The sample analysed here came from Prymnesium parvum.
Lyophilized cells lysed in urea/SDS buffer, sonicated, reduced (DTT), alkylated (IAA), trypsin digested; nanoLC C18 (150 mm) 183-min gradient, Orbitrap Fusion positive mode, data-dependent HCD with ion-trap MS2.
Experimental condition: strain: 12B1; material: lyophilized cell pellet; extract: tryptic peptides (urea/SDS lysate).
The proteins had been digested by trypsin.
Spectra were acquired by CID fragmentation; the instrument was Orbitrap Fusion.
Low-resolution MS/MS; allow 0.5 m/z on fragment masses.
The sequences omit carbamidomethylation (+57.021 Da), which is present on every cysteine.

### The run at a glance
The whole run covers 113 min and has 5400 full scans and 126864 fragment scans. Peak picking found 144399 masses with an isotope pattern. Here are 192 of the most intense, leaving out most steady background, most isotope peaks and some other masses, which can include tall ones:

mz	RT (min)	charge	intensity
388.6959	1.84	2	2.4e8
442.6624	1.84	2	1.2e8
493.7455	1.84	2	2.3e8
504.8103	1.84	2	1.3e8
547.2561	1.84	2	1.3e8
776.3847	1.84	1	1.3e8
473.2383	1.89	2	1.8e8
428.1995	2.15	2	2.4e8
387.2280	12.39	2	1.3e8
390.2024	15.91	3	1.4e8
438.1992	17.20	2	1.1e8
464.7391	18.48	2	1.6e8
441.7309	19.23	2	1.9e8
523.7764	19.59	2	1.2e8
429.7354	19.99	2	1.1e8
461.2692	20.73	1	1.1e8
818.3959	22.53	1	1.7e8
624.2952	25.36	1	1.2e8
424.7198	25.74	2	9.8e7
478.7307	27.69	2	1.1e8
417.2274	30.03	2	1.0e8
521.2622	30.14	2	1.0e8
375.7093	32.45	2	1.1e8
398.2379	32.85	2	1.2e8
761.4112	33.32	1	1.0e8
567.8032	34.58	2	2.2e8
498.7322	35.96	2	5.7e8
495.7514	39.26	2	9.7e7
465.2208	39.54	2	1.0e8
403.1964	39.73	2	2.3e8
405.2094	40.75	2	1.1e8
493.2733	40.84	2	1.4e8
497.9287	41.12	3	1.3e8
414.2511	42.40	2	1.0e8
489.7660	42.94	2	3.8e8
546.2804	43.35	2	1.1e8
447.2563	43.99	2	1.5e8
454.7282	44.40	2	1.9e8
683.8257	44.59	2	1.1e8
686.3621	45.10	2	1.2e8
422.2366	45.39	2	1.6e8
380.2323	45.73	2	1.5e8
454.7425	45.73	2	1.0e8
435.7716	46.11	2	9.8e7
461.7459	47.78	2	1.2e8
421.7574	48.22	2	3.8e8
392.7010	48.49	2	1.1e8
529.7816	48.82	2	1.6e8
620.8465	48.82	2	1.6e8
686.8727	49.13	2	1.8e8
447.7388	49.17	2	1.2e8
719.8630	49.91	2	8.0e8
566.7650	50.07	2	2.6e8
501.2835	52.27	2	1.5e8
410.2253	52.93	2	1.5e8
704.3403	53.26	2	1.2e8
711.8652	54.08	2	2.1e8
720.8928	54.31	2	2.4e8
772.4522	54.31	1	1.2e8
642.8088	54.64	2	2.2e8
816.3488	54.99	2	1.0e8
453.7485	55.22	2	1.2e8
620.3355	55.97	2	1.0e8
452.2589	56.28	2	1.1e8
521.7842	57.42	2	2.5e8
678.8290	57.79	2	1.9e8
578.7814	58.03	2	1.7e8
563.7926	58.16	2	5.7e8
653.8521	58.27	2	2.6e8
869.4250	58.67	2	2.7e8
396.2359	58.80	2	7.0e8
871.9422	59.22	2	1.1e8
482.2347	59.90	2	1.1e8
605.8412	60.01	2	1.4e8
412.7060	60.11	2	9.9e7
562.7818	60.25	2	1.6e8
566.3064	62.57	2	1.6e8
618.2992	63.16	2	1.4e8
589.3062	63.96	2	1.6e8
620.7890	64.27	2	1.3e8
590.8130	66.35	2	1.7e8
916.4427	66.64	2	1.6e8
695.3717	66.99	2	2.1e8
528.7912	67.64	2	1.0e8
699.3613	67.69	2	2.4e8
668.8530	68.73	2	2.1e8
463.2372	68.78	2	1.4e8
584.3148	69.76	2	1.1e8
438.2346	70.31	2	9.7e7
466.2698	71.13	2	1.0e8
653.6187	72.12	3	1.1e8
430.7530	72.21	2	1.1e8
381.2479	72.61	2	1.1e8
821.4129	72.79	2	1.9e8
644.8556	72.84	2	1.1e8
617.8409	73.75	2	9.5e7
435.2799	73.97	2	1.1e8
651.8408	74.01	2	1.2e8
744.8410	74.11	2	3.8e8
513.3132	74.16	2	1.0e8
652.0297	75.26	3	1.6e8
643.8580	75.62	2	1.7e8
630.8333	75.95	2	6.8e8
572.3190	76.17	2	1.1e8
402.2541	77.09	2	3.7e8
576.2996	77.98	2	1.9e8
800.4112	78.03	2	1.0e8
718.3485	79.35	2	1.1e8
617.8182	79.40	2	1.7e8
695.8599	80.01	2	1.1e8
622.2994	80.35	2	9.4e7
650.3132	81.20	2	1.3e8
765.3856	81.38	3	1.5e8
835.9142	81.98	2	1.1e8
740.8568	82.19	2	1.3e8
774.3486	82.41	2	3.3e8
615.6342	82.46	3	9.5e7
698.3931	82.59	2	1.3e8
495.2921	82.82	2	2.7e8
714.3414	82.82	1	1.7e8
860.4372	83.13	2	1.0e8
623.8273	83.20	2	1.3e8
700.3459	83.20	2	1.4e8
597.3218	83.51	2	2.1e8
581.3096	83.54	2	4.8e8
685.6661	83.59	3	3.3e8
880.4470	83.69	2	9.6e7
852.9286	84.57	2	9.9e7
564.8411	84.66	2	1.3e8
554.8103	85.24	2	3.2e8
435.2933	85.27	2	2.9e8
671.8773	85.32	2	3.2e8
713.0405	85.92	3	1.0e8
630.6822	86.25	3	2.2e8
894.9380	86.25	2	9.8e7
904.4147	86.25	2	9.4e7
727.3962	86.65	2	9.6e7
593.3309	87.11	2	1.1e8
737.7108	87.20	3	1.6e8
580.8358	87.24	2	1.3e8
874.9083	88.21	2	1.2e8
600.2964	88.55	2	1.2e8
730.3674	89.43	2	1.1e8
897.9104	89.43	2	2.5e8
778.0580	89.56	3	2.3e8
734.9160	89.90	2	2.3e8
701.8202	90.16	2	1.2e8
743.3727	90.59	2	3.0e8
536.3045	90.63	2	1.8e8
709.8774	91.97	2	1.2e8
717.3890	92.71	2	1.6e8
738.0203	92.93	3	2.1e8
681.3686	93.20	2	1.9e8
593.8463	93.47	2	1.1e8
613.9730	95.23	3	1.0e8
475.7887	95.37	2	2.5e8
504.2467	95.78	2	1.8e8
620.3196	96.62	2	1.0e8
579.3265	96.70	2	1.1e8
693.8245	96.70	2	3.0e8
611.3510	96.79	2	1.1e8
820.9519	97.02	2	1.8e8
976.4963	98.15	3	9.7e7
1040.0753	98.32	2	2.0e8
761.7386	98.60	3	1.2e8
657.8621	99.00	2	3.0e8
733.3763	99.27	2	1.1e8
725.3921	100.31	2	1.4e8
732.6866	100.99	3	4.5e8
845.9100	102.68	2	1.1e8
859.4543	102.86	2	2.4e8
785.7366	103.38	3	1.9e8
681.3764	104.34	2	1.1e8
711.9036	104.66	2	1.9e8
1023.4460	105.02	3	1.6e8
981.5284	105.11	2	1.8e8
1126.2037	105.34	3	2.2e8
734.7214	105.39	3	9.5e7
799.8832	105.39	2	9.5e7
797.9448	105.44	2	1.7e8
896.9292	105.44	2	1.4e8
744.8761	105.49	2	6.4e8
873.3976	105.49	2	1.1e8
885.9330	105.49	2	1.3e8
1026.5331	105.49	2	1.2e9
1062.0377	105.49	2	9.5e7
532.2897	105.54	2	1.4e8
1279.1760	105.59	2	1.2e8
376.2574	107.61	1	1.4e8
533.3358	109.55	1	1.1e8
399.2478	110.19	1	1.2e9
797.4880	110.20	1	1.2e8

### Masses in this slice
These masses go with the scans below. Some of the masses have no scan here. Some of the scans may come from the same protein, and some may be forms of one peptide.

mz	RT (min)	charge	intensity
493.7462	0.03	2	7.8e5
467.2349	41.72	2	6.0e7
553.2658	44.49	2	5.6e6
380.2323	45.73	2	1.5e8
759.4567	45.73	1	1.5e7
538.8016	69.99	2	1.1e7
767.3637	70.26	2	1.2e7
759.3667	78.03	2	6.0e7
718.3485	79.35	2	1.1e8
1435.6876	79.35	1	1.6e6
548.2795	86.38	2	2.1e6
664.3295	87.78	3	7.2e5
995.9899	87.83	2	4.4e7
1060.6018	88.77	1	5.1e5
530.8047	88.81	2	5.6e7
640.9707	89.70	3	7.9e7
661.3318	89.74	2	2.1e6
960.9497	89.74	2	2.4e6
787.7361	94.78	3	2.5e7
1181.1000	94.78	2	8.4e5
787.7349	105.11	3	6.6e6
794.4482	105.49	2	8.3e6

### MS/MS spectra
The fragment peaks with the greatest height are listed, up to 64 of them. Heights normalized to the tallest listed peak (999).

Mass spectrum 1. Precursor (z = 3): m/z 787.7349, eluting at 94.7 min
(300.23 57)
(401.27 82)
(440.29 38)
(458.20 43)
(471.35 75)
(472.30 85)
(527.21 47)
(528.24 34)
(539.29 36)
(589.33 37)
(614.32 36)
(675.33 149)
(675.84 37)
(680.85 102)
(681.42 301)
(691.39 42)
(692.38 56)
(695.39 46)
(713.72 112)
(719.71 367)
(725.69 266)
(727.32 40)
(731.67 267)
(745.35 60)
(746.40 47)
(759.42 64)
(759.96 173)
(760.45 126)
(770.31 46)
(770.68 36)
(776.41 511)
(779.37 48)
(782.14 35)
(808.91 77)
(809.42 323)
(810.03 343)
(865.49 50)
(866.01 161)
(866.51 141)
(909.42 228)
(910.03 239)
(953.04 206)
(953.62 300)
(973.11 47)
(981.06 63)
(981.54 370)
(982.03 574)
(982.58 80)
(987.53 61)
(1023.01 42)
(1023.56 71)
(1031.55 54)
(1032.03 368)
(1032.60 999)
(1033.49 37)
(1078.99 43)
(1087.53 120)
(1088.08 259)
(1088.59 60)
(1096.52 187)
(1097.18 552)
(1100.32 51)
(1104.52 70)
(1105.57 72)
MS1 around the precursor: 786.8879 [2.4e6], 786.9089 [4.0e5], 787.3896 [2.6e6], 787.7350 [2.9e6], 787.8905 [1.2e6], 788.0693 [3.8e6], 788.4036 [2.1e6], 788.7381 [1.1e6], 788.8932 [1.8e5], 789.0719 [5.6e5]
Labelled peaks: 300.23 = b3, 401.27 = b4, 440.29 = b5-18, 458.20 = b5, 527.21 = b6-18, 614.32 = b7-18, 675.33 = y6, 727.32 = b8-18, 745.35 = b8, 759.42 = y13^2, 808.91 = y14^2, 865.49 = y15^2, 909.42 = y16^2, 981.06 = y18^2, 1032.03 = y19^2, 1087.53 = y20-17^2 or y20-18^2, 1096.52 = y20^2
Match: GLETGSSLVEDDQLELASKLEK, probability 0.90
From: Phosphoglycerate kinase (AB1Y20_022475, A0AB34JJ34)

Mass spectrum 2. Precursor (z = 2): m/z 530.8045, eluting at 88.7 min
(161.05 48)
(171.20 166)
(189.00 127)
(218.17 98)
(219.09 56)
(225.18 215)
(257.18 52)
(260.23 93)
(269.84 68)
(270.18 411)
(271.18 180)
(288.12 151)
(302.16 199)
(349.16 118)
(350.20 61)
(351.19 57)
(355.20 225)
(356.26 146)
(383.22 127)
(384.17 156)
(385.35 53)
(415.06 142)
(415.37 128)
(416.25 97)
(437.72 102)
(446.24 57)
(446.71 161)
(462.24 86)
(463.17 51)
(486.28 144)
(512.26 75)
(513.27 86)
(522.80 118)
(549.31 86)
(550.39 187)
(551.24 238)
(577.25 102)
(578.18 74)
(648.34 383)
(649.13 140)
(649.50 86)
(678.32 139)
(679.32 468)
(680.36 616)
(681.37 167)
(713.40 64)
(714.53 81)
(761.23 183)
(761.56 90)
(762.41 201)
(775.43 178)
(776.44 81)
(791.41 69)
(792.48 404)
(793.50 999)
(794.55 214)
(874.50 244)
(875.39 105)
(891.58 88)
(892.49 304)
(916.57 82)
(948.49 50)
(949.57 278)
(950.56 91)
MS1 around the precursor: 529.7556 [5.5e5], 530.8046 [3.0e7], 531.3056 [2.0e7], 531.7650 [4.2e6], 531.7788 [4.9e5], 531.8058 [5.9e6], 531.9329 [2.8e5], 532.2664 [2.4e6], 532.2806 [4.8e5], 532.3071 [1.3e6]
Labelled peaks: 171.20 = b2, 218.17 = y2, 270.18 = b3, 349.16 = y3, 355.20 = a4, 383.22 = b4, 462.24 = y4, 512.26 = b5, 549.31 = y5, 678.32 = y6, 791.41 = y7
Match: IGVIESLMAK, probability 0.90
From: Phosphoglycerate kinase (AB1Y20_022475, A0AB34JJ34)

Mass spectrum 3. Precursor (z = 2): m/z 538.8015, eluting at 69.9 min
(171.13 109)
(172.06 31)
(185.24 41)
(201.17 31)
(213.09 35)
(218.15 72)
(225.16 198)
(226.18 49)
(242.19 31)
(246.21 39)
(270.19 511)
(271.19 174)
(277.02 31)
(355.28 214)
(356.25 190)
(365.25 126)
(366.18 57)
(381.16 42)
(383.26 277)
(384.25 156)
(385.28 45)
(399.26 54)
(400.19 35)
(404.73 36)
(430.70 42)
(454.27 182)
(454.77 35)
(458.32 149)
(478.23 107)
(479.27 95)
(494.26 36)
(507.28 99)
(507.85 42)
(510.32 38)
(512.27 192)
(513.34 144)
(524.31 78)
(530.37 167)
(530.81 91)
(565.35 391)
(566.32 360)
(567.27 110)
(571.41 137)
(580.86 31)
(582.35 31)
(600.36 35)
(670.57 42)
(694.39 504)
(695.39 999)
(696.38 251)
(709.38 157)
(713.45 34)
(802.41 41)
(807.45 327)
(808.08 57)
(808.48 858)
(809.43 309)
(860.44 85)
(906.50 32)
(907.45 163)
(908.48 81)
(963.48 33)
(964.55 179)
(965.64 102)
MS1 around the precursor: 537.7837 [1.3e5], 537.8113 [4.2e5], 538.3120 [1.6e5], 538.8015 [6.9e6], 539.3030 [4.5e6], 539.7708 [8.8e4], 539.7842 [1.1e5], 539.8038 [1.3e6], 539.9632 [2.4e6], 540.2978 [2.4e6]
Relative to scan 2, this peptide measures about 15.99 Da heavier. The peaks in common include scan 2's b2, b3, b4, b5 and y2. Shifted by that mass: scan 2's y4 to 478.23, y5 to 565.35, y6 to 694.39, y7 to 807.45.
Labelled peaks: 171.13 = b2, 201.17 = y2-17, 218.15 = y2, 242.19 = a3, 270.19 = b3, 355.28 = a4, 365.25 = y3 or b4-18, 383.26 = b4, 478.23 = y4, 494.26 = b5-18, 512.27 = b5, 565.35 = y5, 571.41 = a6, 694.39 = y6, 807.45 = y7, 906.50 = y8, 963.48 = y9
Match: IGVIESLM(+15.99)AK, probability 0.99
From: Phosphoglycerate kinase (AB1Y20_022475, A0AB34JJ34)

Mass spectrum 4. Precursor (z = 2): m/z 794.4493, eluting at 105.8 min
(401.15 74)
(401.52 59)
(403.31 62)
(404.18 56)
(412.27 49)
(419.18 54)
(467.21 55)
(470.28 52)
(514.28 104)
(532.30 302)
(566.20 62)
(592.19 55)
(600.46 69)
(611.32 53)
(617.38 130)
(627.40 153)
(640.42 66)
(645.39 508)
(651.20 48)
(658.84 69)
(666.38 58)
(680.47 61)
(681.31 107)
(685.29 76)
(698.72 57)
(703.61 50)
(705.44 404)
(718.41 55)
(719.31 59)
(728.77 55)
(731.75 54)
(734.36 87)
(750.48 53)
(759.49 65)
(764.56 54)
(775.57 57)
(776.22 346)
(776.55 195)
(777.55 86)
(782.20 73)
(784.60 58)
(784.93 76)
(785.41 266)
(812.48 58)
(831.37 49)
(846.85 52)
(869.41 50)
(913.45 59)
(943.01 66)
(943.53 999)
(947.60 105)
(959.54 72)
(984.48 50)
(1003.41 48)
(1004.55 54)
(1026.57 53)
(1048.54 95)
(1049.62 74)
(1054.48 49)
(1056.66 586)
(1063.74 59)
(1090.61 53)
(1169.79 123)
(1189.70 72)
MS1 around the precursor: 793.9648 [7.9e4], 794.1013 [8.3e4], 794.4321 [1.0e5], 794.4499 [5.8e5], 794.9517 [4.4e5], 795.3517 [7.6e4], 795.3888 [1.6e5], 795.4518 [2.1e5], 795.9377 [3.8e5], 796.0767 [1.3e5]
Labelled peaks: 401.15 = b4-18, 419.18 = b4, 514.28 = b5-18 or y5-17, 532.30 = b5, 617.38 = a6, 627.40 = b6-18, 645.39 = b6, 785.41 = prec-18^2, 943.53 = y9, 1056.66 = y10, 1169.79 = y11
Match: GITFILPTDVVVADK, probability 0.90
From: Phosphoglycerate kinase (AB1Y20_022475, A0AB34JJ34)

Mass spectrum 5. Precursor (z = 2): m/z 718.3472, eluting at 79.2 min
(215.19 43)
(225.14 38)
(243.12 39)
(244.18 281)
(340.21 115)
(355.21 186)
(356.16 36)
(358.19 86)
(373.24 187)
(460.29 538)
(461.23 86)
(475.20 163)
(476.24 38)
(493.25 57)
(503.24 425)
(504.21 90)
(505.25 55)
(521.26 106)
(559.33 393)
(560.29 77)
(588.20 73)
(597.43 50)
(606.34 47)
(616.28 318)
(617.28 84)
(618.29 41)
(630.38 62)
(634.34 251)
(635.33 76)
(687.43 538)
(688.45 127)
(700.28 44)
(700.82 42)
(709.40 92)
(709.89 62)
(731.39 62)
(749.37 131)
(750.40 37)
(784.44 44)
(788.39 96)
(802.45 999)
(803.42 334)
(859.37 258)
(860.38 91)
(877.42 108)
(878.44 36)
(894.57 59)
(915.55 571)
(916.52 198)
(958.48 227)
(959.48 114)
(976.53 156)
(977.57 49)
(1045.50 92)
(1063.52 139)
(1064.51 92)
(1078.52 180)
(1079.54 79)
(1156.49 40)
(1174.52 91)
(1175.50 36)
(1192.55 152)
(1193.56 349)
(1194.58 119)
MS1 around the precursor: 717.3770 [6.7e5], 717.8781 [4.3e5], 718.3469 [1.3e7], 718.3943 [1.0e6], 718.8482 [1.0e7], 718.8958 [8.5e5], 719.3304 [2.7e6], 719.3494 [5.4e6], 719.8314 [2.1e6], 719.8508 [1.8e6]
Labelled peaks: 215.19 = a2, 225.14 = b2-18, 243.12 = b2, 244.18 = y2, 340.21 = b3-18, 355.21 = y3-18, 358.19 = b3, 373.24 = y3, 460.29 = y4, 461.23 = y4 isotope, 493.25 = a4, 503.24 = b4-18, 504.21 = b4-18 isotope, 521.26 = b4, 559.33 = y5, 560.29 = y5 isotope, 597.43 = y11^2, 606.34 = a5, 616.28 = b5-18, 617.28 = b5-18 isotope, 630.38 = y6, 634.34 = b5, 635.33 = b5 isotope, 687.43 = y7, 688.45 = y7 isotope, 709.40 = prec-18^2, 731.39 = b6-18, 749.37 = b6, 750.40 = b6 isotope, 784.44 = y8-18, 788.39 = b7-18, 802.45 = y8, 803.42 = y8 isotope, 859.37 = b8-18, 860.38 = b8-18 isotope, 877.42 = b8, 878.44 = b8 isotope, 915.55 = y9, 916.52 = y9 isotope, 958.48 = b9-18, 959.48 = b9-18 isotope, 976.53 = b9, 977.57 = b9 isotope, 1045.50 = b10-18, 1063.52 = b10, 1064.51 = b10 isotope, 1078.52 = y10, 1079.54 = y10 isotope, 1174.52 = b11-18, 1192.55 = b11, 1193.56 = y11, 1194.58 = y11 isotope
Match: ELDYLDGAVSEPK, probability 0.99
From: Phosphoglycerate kinase (AB1Y20_022475, A0AB34JJ34)

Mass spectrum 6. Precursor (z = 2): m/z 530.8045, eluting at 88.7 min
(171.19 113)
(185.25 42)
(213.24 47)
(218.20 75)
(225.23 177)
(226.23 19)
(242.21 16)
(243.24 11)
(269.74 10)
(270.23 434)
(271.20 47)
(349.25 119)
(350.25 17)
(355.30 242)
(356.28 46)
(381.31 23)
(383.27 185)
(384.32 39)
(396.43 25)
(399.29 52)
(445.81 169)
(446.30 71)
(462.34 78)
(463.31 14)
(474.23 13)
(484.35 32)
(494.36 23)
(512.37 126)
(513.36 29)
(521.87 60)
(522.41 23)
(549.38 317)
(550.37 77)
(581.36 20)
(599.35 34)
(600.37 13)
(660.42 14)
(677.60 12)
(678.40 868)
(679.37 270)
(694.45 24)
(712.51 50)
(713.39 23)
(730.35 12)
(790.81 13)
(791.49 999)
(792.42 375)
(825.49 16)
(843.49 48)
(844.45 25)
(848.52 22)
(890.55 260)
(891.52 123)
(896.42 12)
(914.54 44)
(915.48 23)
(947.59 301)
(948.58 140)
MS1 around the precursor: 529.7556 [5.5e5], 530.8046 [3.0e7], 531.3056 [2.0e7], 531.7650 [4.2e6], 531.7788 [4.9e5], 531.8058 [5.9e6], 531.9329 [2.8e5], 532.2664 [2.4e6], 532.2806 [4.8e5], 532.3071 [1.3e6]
Same precursor as scan 2 and at about the same time. The peaks in common include that scan's b4, b5, y2, y3, y4, y5, y6 and y7.
Labelled peaks: 171.19 = b2, 218.20 = y2, 242.21 = a3, 270.23 = b3, 349.25 = y3, 350.25 = y3 isotope, 355.30 = a4, 383.27 = b4, 384.32 = b4 isotope, 396.43 = y7^2, 445.81 = y8^2, 462.34 = y4, 463.31 = y4 isotope, 484.35 = a5, 494.36 = b5-18, 512.37 = b5, 513.36 = b5 isotope, 521.87 = prec-18^2, 549.38 = y5, 550.37 = y5 isotope, 581.36 = b6-18, 599.35 = b6, 600.37 = b6 isotope, 660.42 = y6-18, 678.40 = y6, 679.37 = y6 isotope, 694.45 = b7-18, 712.51 = b7, 713.39 = b7 isotope, 791.49 = y7, 792.42 = y7 isotope, 825.49 = b8-18, 843.49 = b8, 844.45 = b8 isotope, 890.55 = y8, 891.52 = y8 isotope, 914.54 = b9, 915.48 = b9 isotope, 947.59 = y9, 948.58 = y9 isotope
Match: IGVIESLMAK, probability 0.99
From: Phosphoglycerate kinase (AB1Y20_022475, A0AB34JJ34)

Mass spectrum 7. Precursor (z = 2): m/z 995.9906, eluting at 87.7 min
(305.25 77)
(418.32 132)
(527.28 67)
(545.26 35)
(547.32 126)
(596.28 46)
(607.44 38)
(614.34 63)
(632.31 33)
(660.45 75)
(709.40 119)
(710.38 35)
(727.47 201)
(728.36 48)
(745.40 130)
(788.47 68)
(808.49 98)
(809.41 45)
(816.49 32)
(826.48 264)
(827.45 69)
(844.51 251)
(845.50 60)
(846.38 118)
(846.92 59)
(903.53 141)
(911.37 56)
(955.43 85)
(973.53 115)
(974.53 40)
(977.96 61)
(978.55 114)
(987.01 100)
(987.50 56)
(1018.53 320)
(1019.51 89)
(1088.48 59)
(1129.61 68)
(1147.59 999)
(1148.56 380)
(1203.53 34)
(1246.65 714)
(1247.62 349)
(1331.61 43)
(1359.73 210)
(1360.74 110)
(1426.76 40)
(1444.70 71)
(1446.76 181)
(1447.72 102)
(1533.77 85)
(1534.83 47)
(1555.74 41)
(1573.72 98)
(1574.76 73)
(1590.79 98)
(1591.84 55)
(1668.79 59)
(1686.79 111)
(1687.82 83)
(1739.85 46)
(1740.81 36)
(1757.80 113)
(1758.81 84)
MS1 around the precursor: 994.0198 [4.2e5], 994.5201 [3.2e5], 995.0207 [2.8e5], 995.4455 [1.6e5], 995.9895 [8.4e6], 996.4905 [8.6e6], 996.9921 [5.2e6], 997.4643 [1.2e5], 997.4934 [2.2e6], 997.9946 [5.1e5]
Labelled peaks: 305.25 = y3, 418.32 = y4, 527.28 = b6-18, 545.26 = b6, 547.32 = y5, 614.34 = b7-18, 632.31 = b7, 660.45 = y6, 727.47 = b8-18, 745.40 = b8, 788.47 = y7, 816.49 = a9, 826.48 = b9-18, 844.51 = b9, 845.50 = b9 isotope, 846.38 = y16^2, 903.53 = y8, 955.43 = b10-18, 973.53 = b10, 974.53 = b10 isotope, 987.01 = prec-18^2, 1018.53 = y9, 1019.51 = y9 isotope, 1088.48 = b11, 1129.61 = y10-18, 1147.59 = y10, 1148.56 = y10 isotope, 1203.53 = b12, 1246.65 = y11, 1247.62 = y11 isotope, 1331.61 = b13, 1359.73 = y12, 1360.74 = y12 isotope, 1426.76 = b14-18, 1444.70 = b14, 1446.76 = y13, 1447.72 = y13 isotope, 1533.77 = y14, 1534.83 = y14 isotope, 1555.74 = b15-18, 1573.72 = b15, 1574.76 = b15 isotope, 1590.79 = y15, 1591.84 = y15 isotope, 1668.79 = b16-18, 1686.79 = b16, 1687.82 = b16 isotope, 1739.85 = b17-18, 1757.80 = b17, 1758.81 = b17 isotope
Match: GLETGSSLVEDDQLELASK, probability 0.99
From: Phosphoglycerate kinase (AB1Y20_022475, A0AB34JJ34)

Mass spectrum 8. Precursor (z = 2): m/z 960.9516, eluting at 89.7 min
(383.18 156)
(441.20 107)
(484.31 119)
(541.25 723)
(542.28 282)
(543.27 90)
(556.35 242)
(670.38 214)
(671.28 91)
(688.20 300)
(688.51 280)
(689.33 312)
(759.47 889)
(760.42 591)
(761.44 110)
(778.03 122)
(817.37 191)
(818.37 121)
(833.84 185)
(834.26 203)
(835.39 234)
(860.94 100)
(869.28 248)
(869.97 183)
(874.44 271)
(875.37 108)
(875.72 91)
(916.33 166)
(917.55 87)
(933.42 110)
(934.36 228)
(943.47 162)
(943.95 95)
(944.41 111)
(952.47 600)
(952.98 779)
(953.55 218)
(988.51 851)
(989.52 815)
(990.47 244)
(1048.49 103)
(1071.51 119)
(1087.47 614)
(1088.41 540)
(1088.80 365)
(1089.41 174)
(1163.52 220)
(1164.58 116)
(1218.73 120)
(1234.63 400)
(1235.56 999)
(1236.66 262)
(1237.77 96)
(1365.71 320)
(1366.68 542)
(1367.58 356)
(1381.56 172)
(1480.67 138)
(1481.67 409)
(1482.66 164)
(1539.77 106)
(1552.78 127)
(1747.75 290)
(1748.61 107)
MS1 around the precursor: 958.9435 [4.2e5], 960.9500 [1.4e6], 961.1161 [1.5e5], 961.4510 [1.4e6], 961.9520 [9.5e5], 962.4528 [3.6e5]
Labelled peaks: 383.18 = y3, 441.20 = b5, 484.31 = y4, 541.25 = y5, 542.28 = y5 isotope, 556.35 = b6, 670.38 = y6-18 or b7-17, 688.20 = y6, 759.47 = y7, 817.37 = b8-17, 818.37 = b8-17 isotope, 874.44 = y8, 875.37 = y8 isotope, 933.42 = b9, 988.51 = y9, 1087.47 = y10, 1234.63 = y11, 1365.71 = y12, 1480.67 = y13
Match: LAANADMFVNDAFGTAHR, probability 0.99
From: Phosphoglycerate kinase (AB1Y20_022475, A0AB34JJ34)

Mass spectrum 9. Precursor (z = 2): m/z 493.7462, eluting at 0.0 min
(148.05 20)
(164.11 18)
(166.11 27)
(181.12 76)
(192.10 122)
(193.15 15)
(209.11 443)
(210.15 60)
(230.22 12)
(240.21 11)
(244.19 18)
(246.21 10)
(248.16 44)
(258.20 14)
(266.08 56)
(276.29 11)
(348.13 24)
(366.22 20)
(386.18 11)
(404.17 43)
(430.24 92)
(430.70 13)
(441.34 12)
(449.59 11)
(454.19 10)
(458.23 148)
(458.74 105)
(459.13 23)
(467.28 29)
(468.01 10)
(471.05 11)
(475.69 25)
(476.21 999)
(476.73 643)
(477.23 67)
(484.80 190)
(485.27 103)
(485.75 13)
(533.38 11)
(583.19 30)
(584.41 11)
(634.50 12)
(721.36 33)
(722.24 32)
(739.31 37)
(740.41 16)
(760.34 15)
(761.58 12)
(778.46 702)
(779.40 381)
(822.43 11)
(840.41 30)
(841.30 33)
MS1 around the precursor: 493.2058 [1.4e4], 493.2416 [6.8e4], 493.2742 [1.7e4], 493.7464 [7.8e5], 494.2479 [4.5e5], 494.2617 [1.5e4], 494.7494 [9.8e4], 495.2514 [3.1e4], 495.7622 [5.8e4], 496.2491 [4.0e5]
Labelled peaks: 181.12 = a2, 192.10 = b2-17, 209.11 = b2, 266.08 = b3, 404.17 = y4, 458.23 = y9^2, 484.80 = prec-18^2, 583.19 = b6, 739.31 = b8, 740.41 = b8 isotope, 778.46 = y8, 779.40 = y8 isotope, 840.41 = b9
Match: AHGSTEGVTK, probability 0.99
From: Phosphoglycerate kinase (AB1Y20_022475, A0AB34JJ34)

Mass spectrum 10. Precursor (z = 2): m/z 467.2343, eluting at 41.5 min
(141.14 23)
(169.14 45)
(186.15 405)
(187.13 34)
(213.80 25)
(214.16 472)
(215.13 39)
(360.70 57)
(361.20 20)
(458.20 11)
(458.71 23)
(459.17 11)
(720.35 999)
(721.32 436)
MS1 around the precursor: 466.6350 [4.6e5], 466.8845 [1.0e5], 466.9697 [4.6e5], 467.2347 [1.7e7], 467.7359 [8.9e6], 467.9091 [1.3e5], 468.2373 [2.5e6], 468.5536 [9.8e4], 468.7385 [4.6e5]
Labelled peaks: 186.15 = a2, 214.16 = b2, 360.70 = y6^2, 720.35 = y6, 721.32 = y6 isotope
Match: NVPEFAEK, probability 0.60; else something unlisted, probability 0.40
From: Phosphoglycerate kinase (AB1Y20_022475, A0AB34JJ34), if the peptide is right

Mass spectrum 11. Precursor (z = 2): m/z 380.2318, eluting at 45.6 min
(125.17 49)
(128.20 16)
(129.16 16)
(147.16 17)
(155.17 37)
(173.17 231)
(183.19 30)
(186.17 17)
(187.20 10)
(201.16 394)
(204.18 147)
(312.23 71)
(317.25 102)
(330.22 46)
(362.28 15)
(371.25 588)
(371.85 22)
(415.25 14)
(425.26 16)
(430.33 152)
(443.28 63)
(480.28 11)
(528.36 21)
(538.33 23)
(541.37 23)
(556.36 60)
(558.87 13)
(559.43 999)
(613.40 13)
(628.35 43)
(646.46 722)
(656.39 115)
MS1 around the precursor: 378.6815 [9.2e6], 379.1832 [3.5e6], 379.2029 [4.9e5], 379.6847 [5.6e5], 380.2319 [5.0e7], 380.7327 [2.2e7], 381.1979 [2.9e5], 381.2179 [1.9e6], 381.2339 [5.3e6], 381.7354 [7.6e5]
Labelled peaks: 147.16 = y1, 173.17 = a2, 183.19 = b2-18, 201.16 = b2, 204.18 = y2, 312.23 = b3-18, 317.25 = y3, 330.22 = b3, 371.25 = prec-18^2, 425.26 = b4-18, 430.33 = y4, 443.28 = b4, 528.36 = a5, 538.33 = b5-18, 541.37 = y5-18, 556.36 = b5, 559.43 = y5, 613.40 = b6, 628.35 = y6-18, 646.46 = y6
Match: LSELLGK, probability 0.95
From: Phosphoglycerate kinase (AB1Y20_022475, A0AB34JJ34)

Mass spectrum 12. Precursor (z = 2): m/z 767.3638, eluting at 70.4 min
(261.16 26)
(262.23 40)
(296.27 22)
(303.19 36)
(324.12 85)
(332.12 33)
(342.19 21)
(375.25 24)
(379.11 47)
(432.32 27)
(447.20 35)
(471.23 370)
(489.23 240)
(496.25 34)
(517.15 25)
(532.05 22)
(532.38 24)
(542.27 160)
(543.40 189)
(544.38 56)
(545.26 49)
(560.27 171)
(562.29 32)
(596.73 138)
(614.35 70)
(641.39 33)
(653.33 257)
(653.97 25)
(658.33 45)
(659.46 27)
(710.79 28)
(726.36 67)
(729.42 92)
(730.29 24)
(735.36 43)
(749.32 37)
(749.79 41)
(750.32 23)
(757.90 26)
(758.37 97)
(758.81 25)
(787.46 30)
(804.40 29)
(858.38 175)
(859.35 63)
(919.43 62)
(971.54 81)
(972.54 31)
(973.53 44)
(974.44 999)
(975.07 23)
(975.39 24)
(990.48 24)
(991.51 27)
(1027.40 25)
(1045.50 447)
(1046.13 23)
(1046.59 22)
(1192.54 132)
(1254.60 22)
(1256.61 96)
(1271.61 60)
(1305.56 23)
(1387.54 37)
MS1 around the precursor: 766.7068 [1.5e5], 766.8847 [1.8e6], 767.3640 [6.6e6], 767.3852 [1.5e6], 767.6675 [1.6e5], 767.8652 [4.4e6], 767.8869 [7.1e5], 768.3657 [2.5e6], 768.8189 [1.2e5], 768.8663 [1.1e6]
Labelled peaks: 303.19 = y3, 324.12 = b3-18, 342.19 = b3, 432.32 = y4, 471.23 = b4-18, 489.23 = y5 or b4, 542.27 = b5-18, 560.27 = b5, 596.73 = y11^2, 653.33 = y12^2, 758.37 = prec-18^2, 974.44 = y9, 1045.50 = y10, 1192.54 = y11, 1305.56 = y12, 1387.54 = b13
Match: EVIM(+15.99)APDCIGEGVK, probability 0.99
From: Phosphoglycerate kinase (AB1Y20_022475, A0AB34JJ34)

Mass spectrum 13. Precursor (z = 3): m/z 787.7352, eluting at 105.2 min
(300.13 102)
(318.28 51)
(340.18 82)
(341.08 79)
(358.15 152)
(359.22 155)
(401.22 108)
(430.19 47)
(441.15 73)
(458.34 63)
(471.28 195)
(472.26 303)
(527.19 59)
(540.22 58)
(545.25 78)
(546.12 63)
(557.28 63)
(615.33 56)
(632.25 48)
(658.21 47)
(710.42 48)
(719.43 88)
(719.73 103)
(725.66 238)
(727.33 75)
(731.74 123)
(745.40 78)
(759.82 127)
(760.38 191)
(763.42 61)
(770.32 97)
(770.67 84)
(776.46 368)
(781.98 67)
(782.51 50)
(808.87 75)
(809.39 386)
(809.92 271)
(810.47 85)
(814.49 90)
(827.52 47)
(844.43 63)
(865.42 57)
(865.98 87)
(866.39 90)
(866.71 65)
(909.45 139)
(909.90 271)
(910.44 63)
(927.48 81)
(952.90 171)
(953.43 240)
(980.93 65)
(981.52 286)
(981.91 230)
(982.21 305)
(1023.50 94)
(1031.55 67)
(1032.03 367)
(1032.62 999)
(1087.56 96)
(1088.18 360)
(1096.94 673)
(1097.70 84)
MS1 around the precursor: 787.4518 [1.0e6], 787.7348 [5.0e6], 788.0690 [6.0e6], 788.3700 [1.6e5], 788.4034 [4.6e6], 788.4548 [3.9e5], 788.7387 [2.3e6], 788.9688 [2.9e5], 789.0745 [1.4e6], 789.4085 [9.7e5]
Same precursor as scan 1, but 10 min later. Recurring here: that scan's b5, b8, y13^2, y14^2, y15^2, y16^2, y18^2 and y19^2.
Labelled peaks: 300.13 = b3, 401.22 = b4, 458.34 = b5, 527.19 = b6-18, 545.25 = b6, 632.25 = b7, 727.33 = b8-18, 745.40 = b8, 759.82 = y13^2, 809.39 = y14^2, 844.43 = b9, 865.42 = y15^2, 909.45 = y16^2, 952.90 = y17^2, 980.93 = y18^2, 1032.03 = y19^2
Match: GLETGSSLVEDDQLELASKLEK, probability 0.90
From: Phosphoglycerate kinase (AB1Y20_022475, A0AB34JJ34)

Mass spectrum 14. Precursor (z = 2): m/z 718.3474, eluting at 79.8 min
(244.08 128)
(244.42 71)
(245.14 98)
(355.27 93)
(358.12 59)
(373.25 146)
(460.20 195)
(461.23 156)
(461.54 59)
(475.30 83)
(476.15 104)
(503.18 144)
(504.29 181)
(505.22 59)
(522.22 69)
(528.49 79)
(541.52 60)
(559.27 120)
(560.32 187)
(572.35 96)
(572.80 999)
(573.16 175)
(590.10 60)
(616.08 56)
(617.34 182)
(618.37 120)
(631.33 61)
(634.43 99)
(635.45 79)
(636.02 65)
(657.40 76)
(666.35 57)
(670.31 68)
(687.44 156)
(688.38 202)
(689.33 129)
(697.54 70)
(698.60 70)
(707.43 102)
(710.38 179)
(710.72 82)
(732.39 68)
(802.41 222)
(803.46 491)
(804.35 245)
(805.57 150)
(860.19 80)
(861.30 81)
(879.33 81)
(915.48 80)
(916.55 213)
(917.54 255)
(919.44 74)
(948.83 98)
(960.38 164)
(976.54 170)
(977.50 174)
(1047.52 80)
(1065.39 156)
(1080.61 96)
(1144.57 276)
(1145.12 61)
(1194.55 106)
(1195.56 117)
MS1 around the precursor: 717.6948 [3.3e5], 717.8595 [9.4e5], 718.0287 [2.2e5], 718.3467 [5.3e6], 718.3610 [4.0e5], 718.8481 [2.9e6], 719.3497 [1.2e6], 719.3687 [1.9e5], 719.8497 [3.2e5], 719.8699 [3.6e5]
Same precursor as scan 5. Shared peaks include scan 5's b9, y2, y3, y4, y5, y7, y8 and y9.
Labelled peaks: 244.08 = y2, 355.27 = y3-18, 358.12 = b3, 373.25 = y3, 460.20 = y4, 503.18 = b4-18, 559.27 = y5, 634.43 = b5, 670.31 = y7-17, 687.44 = y7, 802.41 = y8, 915.48 = y9, 976.54 = b9
Match: ELDYLDGAVSEPK, probability 0.99
From: Phosphoglycerate kinase (AB1Y20_022475, A0AB34JJ34)

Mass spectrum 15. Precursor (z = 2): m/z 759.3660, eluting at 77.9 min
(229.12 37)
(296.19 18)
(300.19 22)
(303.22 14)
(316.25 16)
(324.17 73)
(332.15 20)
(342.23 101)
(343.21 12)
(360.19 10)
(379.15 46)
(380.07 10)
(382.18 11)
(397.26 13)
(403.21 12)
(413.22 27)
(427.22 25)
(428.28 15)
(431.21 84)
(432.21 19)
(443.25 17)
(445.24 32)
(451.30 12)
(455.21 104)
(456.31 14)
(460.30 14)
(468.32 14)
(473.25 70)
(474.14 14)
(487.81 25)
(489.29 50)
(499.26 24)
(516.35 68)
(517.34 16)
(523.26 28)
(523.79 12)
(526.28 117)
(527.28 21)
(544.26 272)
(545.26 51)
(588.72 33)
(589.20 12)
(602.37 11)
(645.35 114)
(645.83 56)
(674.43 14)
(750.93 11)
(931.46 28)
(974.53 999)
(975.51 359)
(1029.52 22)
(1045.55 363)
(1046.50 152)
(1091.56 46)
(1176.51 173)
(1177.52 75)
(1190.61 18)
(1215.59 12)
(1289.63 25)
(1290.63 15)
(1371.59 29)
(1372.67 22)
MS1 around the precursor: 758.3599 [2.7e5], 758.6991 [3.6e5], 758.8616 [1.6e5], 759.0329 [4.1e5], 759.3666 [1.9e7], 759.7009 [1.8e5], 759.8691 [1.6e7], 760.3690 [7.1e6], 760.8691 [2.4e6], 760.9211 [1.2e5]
Relative to scan 12, this peptide measures about 16.00 Da lighter. The peaks in common include that scan's b3, y3, y9 and y10. Shifted by that mass, divided by the ion's charge: that scan's b5 to 544.26, b13 to 1371.59, y11 to 1176.51, y11^2 to 588.72, y12 to 1289.63.
Labelled peaks: 303.22 = y3, 324.17 = b3-18, 342.23 = b3, 445.24 = a4, 455.21 = b4-18, 456.31 = b4-18 isotope, 473.25 = b4, 474.14 = b4 isotope, 487.81 = y9^2, 489.29 = y5, 516.35 = a5, 523.26 = y10^2, 526.28 = b5-18, 544.26 = b5, 545.26 = b5 isotope, 588.72 = y11^2, 602.37 = y6, 645.35 = y12^2, 974.53 = y9, 975.51 = y9 isotope, 1029.52 = b9, 1045.55 = y10, 1046.50 = y10 isotope, 1176.51 = y11, 1177.52 = y11 isotope, 1215.59 = b11, 1289.63 = y12, 1290.63 = y12 isotope, 1371.59 = b13, 1372.67 = b13 isotope
Match: EVIMAPDCIGEGVK, probability 0.99
From: Phosphoglycerate kinase (AB1Y20_022475, A0AB34JJ34)

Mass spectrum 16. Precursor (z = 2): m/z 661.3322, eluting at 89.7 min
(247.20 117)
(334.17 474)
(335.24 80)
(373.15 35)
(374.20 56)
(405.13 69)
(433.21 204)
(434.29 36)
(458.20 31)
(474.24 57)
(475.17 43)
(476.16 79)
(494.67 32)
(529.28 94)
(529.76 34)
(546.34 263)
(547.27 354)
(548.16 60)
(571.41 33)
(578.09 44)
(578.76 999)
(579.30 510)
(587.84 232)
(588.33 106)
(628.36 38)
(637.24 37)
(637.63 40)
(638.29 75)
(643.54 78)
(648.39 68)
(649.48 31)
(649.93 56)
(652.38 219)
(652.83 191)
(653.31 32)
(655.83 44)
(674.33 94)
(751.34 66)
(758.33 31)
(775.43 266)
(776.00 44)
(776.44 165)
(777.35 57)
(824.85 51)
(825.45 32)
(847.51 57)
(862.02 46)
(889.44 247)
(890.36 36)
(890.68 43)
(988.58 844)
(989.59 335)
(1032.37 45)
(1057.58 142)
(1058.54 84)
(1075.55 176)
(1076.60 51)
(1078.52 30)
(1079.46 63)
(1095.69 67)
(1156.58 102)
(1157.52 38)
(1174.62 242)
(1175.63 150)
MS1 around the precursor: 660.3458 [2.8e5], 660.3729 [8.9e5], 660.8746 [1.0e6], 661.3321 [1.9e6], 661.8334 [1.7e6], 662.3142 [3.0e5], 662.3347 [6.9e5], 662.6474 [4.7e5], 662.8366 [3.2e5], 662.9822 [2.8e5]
Labelled peaks: 247.20 = y2, 334.17 = y3, 405.13 = b4, 433.21 = y4, 434.29 = y4 isotope, 458.20 = b5-18, 476.16 = b5, 529.28 = b6-18, 546.34 = y5, 547.27 = b6, 548.16 = b6 isotope, 648.39 = b7, 649.48 = b7 isotope, 652.38 = prec-18^2, 674.33 = y6, 775.43 = y7, 889.44 = b9, 890.36 = b9 isotope, 988.58 = b10, 989.59 = b10 isotope, 1057.58 = b11-18, 1075.55 = b11, 1076.60 = b11 isotope, 1156.58 = b12-18 or y12-18, 1174.62 = y12 or b12
Match: FAADAATQIVSVE, probability 0.95
From: Phosphoglycerate kinase (AB1Y20_022475, A0AB34JJ34)

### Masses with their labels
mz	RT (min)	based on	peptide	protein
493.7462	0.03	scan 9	AHGSTEGVTK	Phosphoglycerate kinase (A0AB34JJ34)
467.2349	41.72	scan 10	NVPEFAEK (uncertain)	Phosphoglycerate kinase (A0AB34JJ34), if the peptide is right
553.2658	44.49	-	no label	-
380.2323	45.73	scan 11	LSELLGK	Phosphoglycerate kinase (A0AB34JJ34)
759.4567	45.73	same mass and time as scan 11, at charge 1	LSELLGK	Phosphoglycerate kinase (A0AB34JJ34)
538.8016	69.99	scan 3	IGVIESLM(+15.99)AK	Phosphoglycerate kinase (A0AB34JJ34)
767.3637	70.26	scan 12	EVIM(+15.99)APDCIGEGVK	Phosphoglycerate kinase (A0AB34JJ34)
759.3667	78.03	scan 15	EVIMAPDCIGEGVK	Phosphoglycerate kinase (A0AB34JJ34)
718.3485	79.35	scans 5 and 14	ELDYLDGAVSEPK	Phosphoglycerate kinase (A0AB34JJ34)
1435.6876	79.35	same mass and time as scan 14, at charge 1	ELDYLDGAVSEPK	Phosphoglycerate kinase (A0AB34JJ34)
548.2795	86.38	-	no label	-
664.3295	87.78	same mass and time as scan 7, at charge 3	GLETGSSLVEDDQLELASK	Phosphoglycerate kinase (A0AB34JJ34)
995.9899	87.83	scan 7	GLETGSSLVEDDQLELASK	Phosphoglycerate kinase (A0AB34JJ34)
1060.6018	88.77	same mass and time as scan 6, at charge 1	IGVIESLMAK	Phosphoglycerate kinase (A0AB34JJ34)
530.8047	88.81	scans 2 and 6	IGVIESLMAK	Phosphoglycerate kinase (A0AB34JJ34)
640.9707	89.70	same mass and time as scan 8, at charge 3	LAANADMFVNDAFGTAHR	Phosphoglycerate kinase (A0AB34JJ34)
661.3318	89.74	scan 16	FAADAATQIVSVE	Phosphoglycerate kinase (A0AB34JJ34)
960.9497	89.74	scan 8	LAANADMFVNDAFGTAHR	Phosphoglycerate kinase (A0AB34JJ34)
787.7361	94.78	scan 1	GLETGSSLVEDDQLELASKLEK	Phosphoglycerate kinase (A0AB34JJ34)
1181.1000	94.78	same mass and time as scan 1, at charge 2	GLETGSSLVEDDQLELASKLEK	Phosphoglycerate kinase (A0AB34JJ34)
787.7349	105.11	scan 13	GLETGSSLVEDDQLELASKLEK	Phosphoglycerate kinase (A0AB34JJ34)
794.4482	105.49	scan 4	GITFILPTDVVVADK	Phosphoglycerate kinase (A0AB34JJ34)

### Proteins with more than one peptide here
- Scans 1, 2, 3, 4, 5, 6, 7, 8, 9, 11, 12, 13, 14, 15 and 16: 10 peptides of Phosphoglycerate kinase (AB1Y20_022475, A0AB34JJ34). These scans cover residues 167-187, 221-248, 262-274, 290-299, 318-339 and 345-372 of its 484 residues. Scan 10 may belong here too.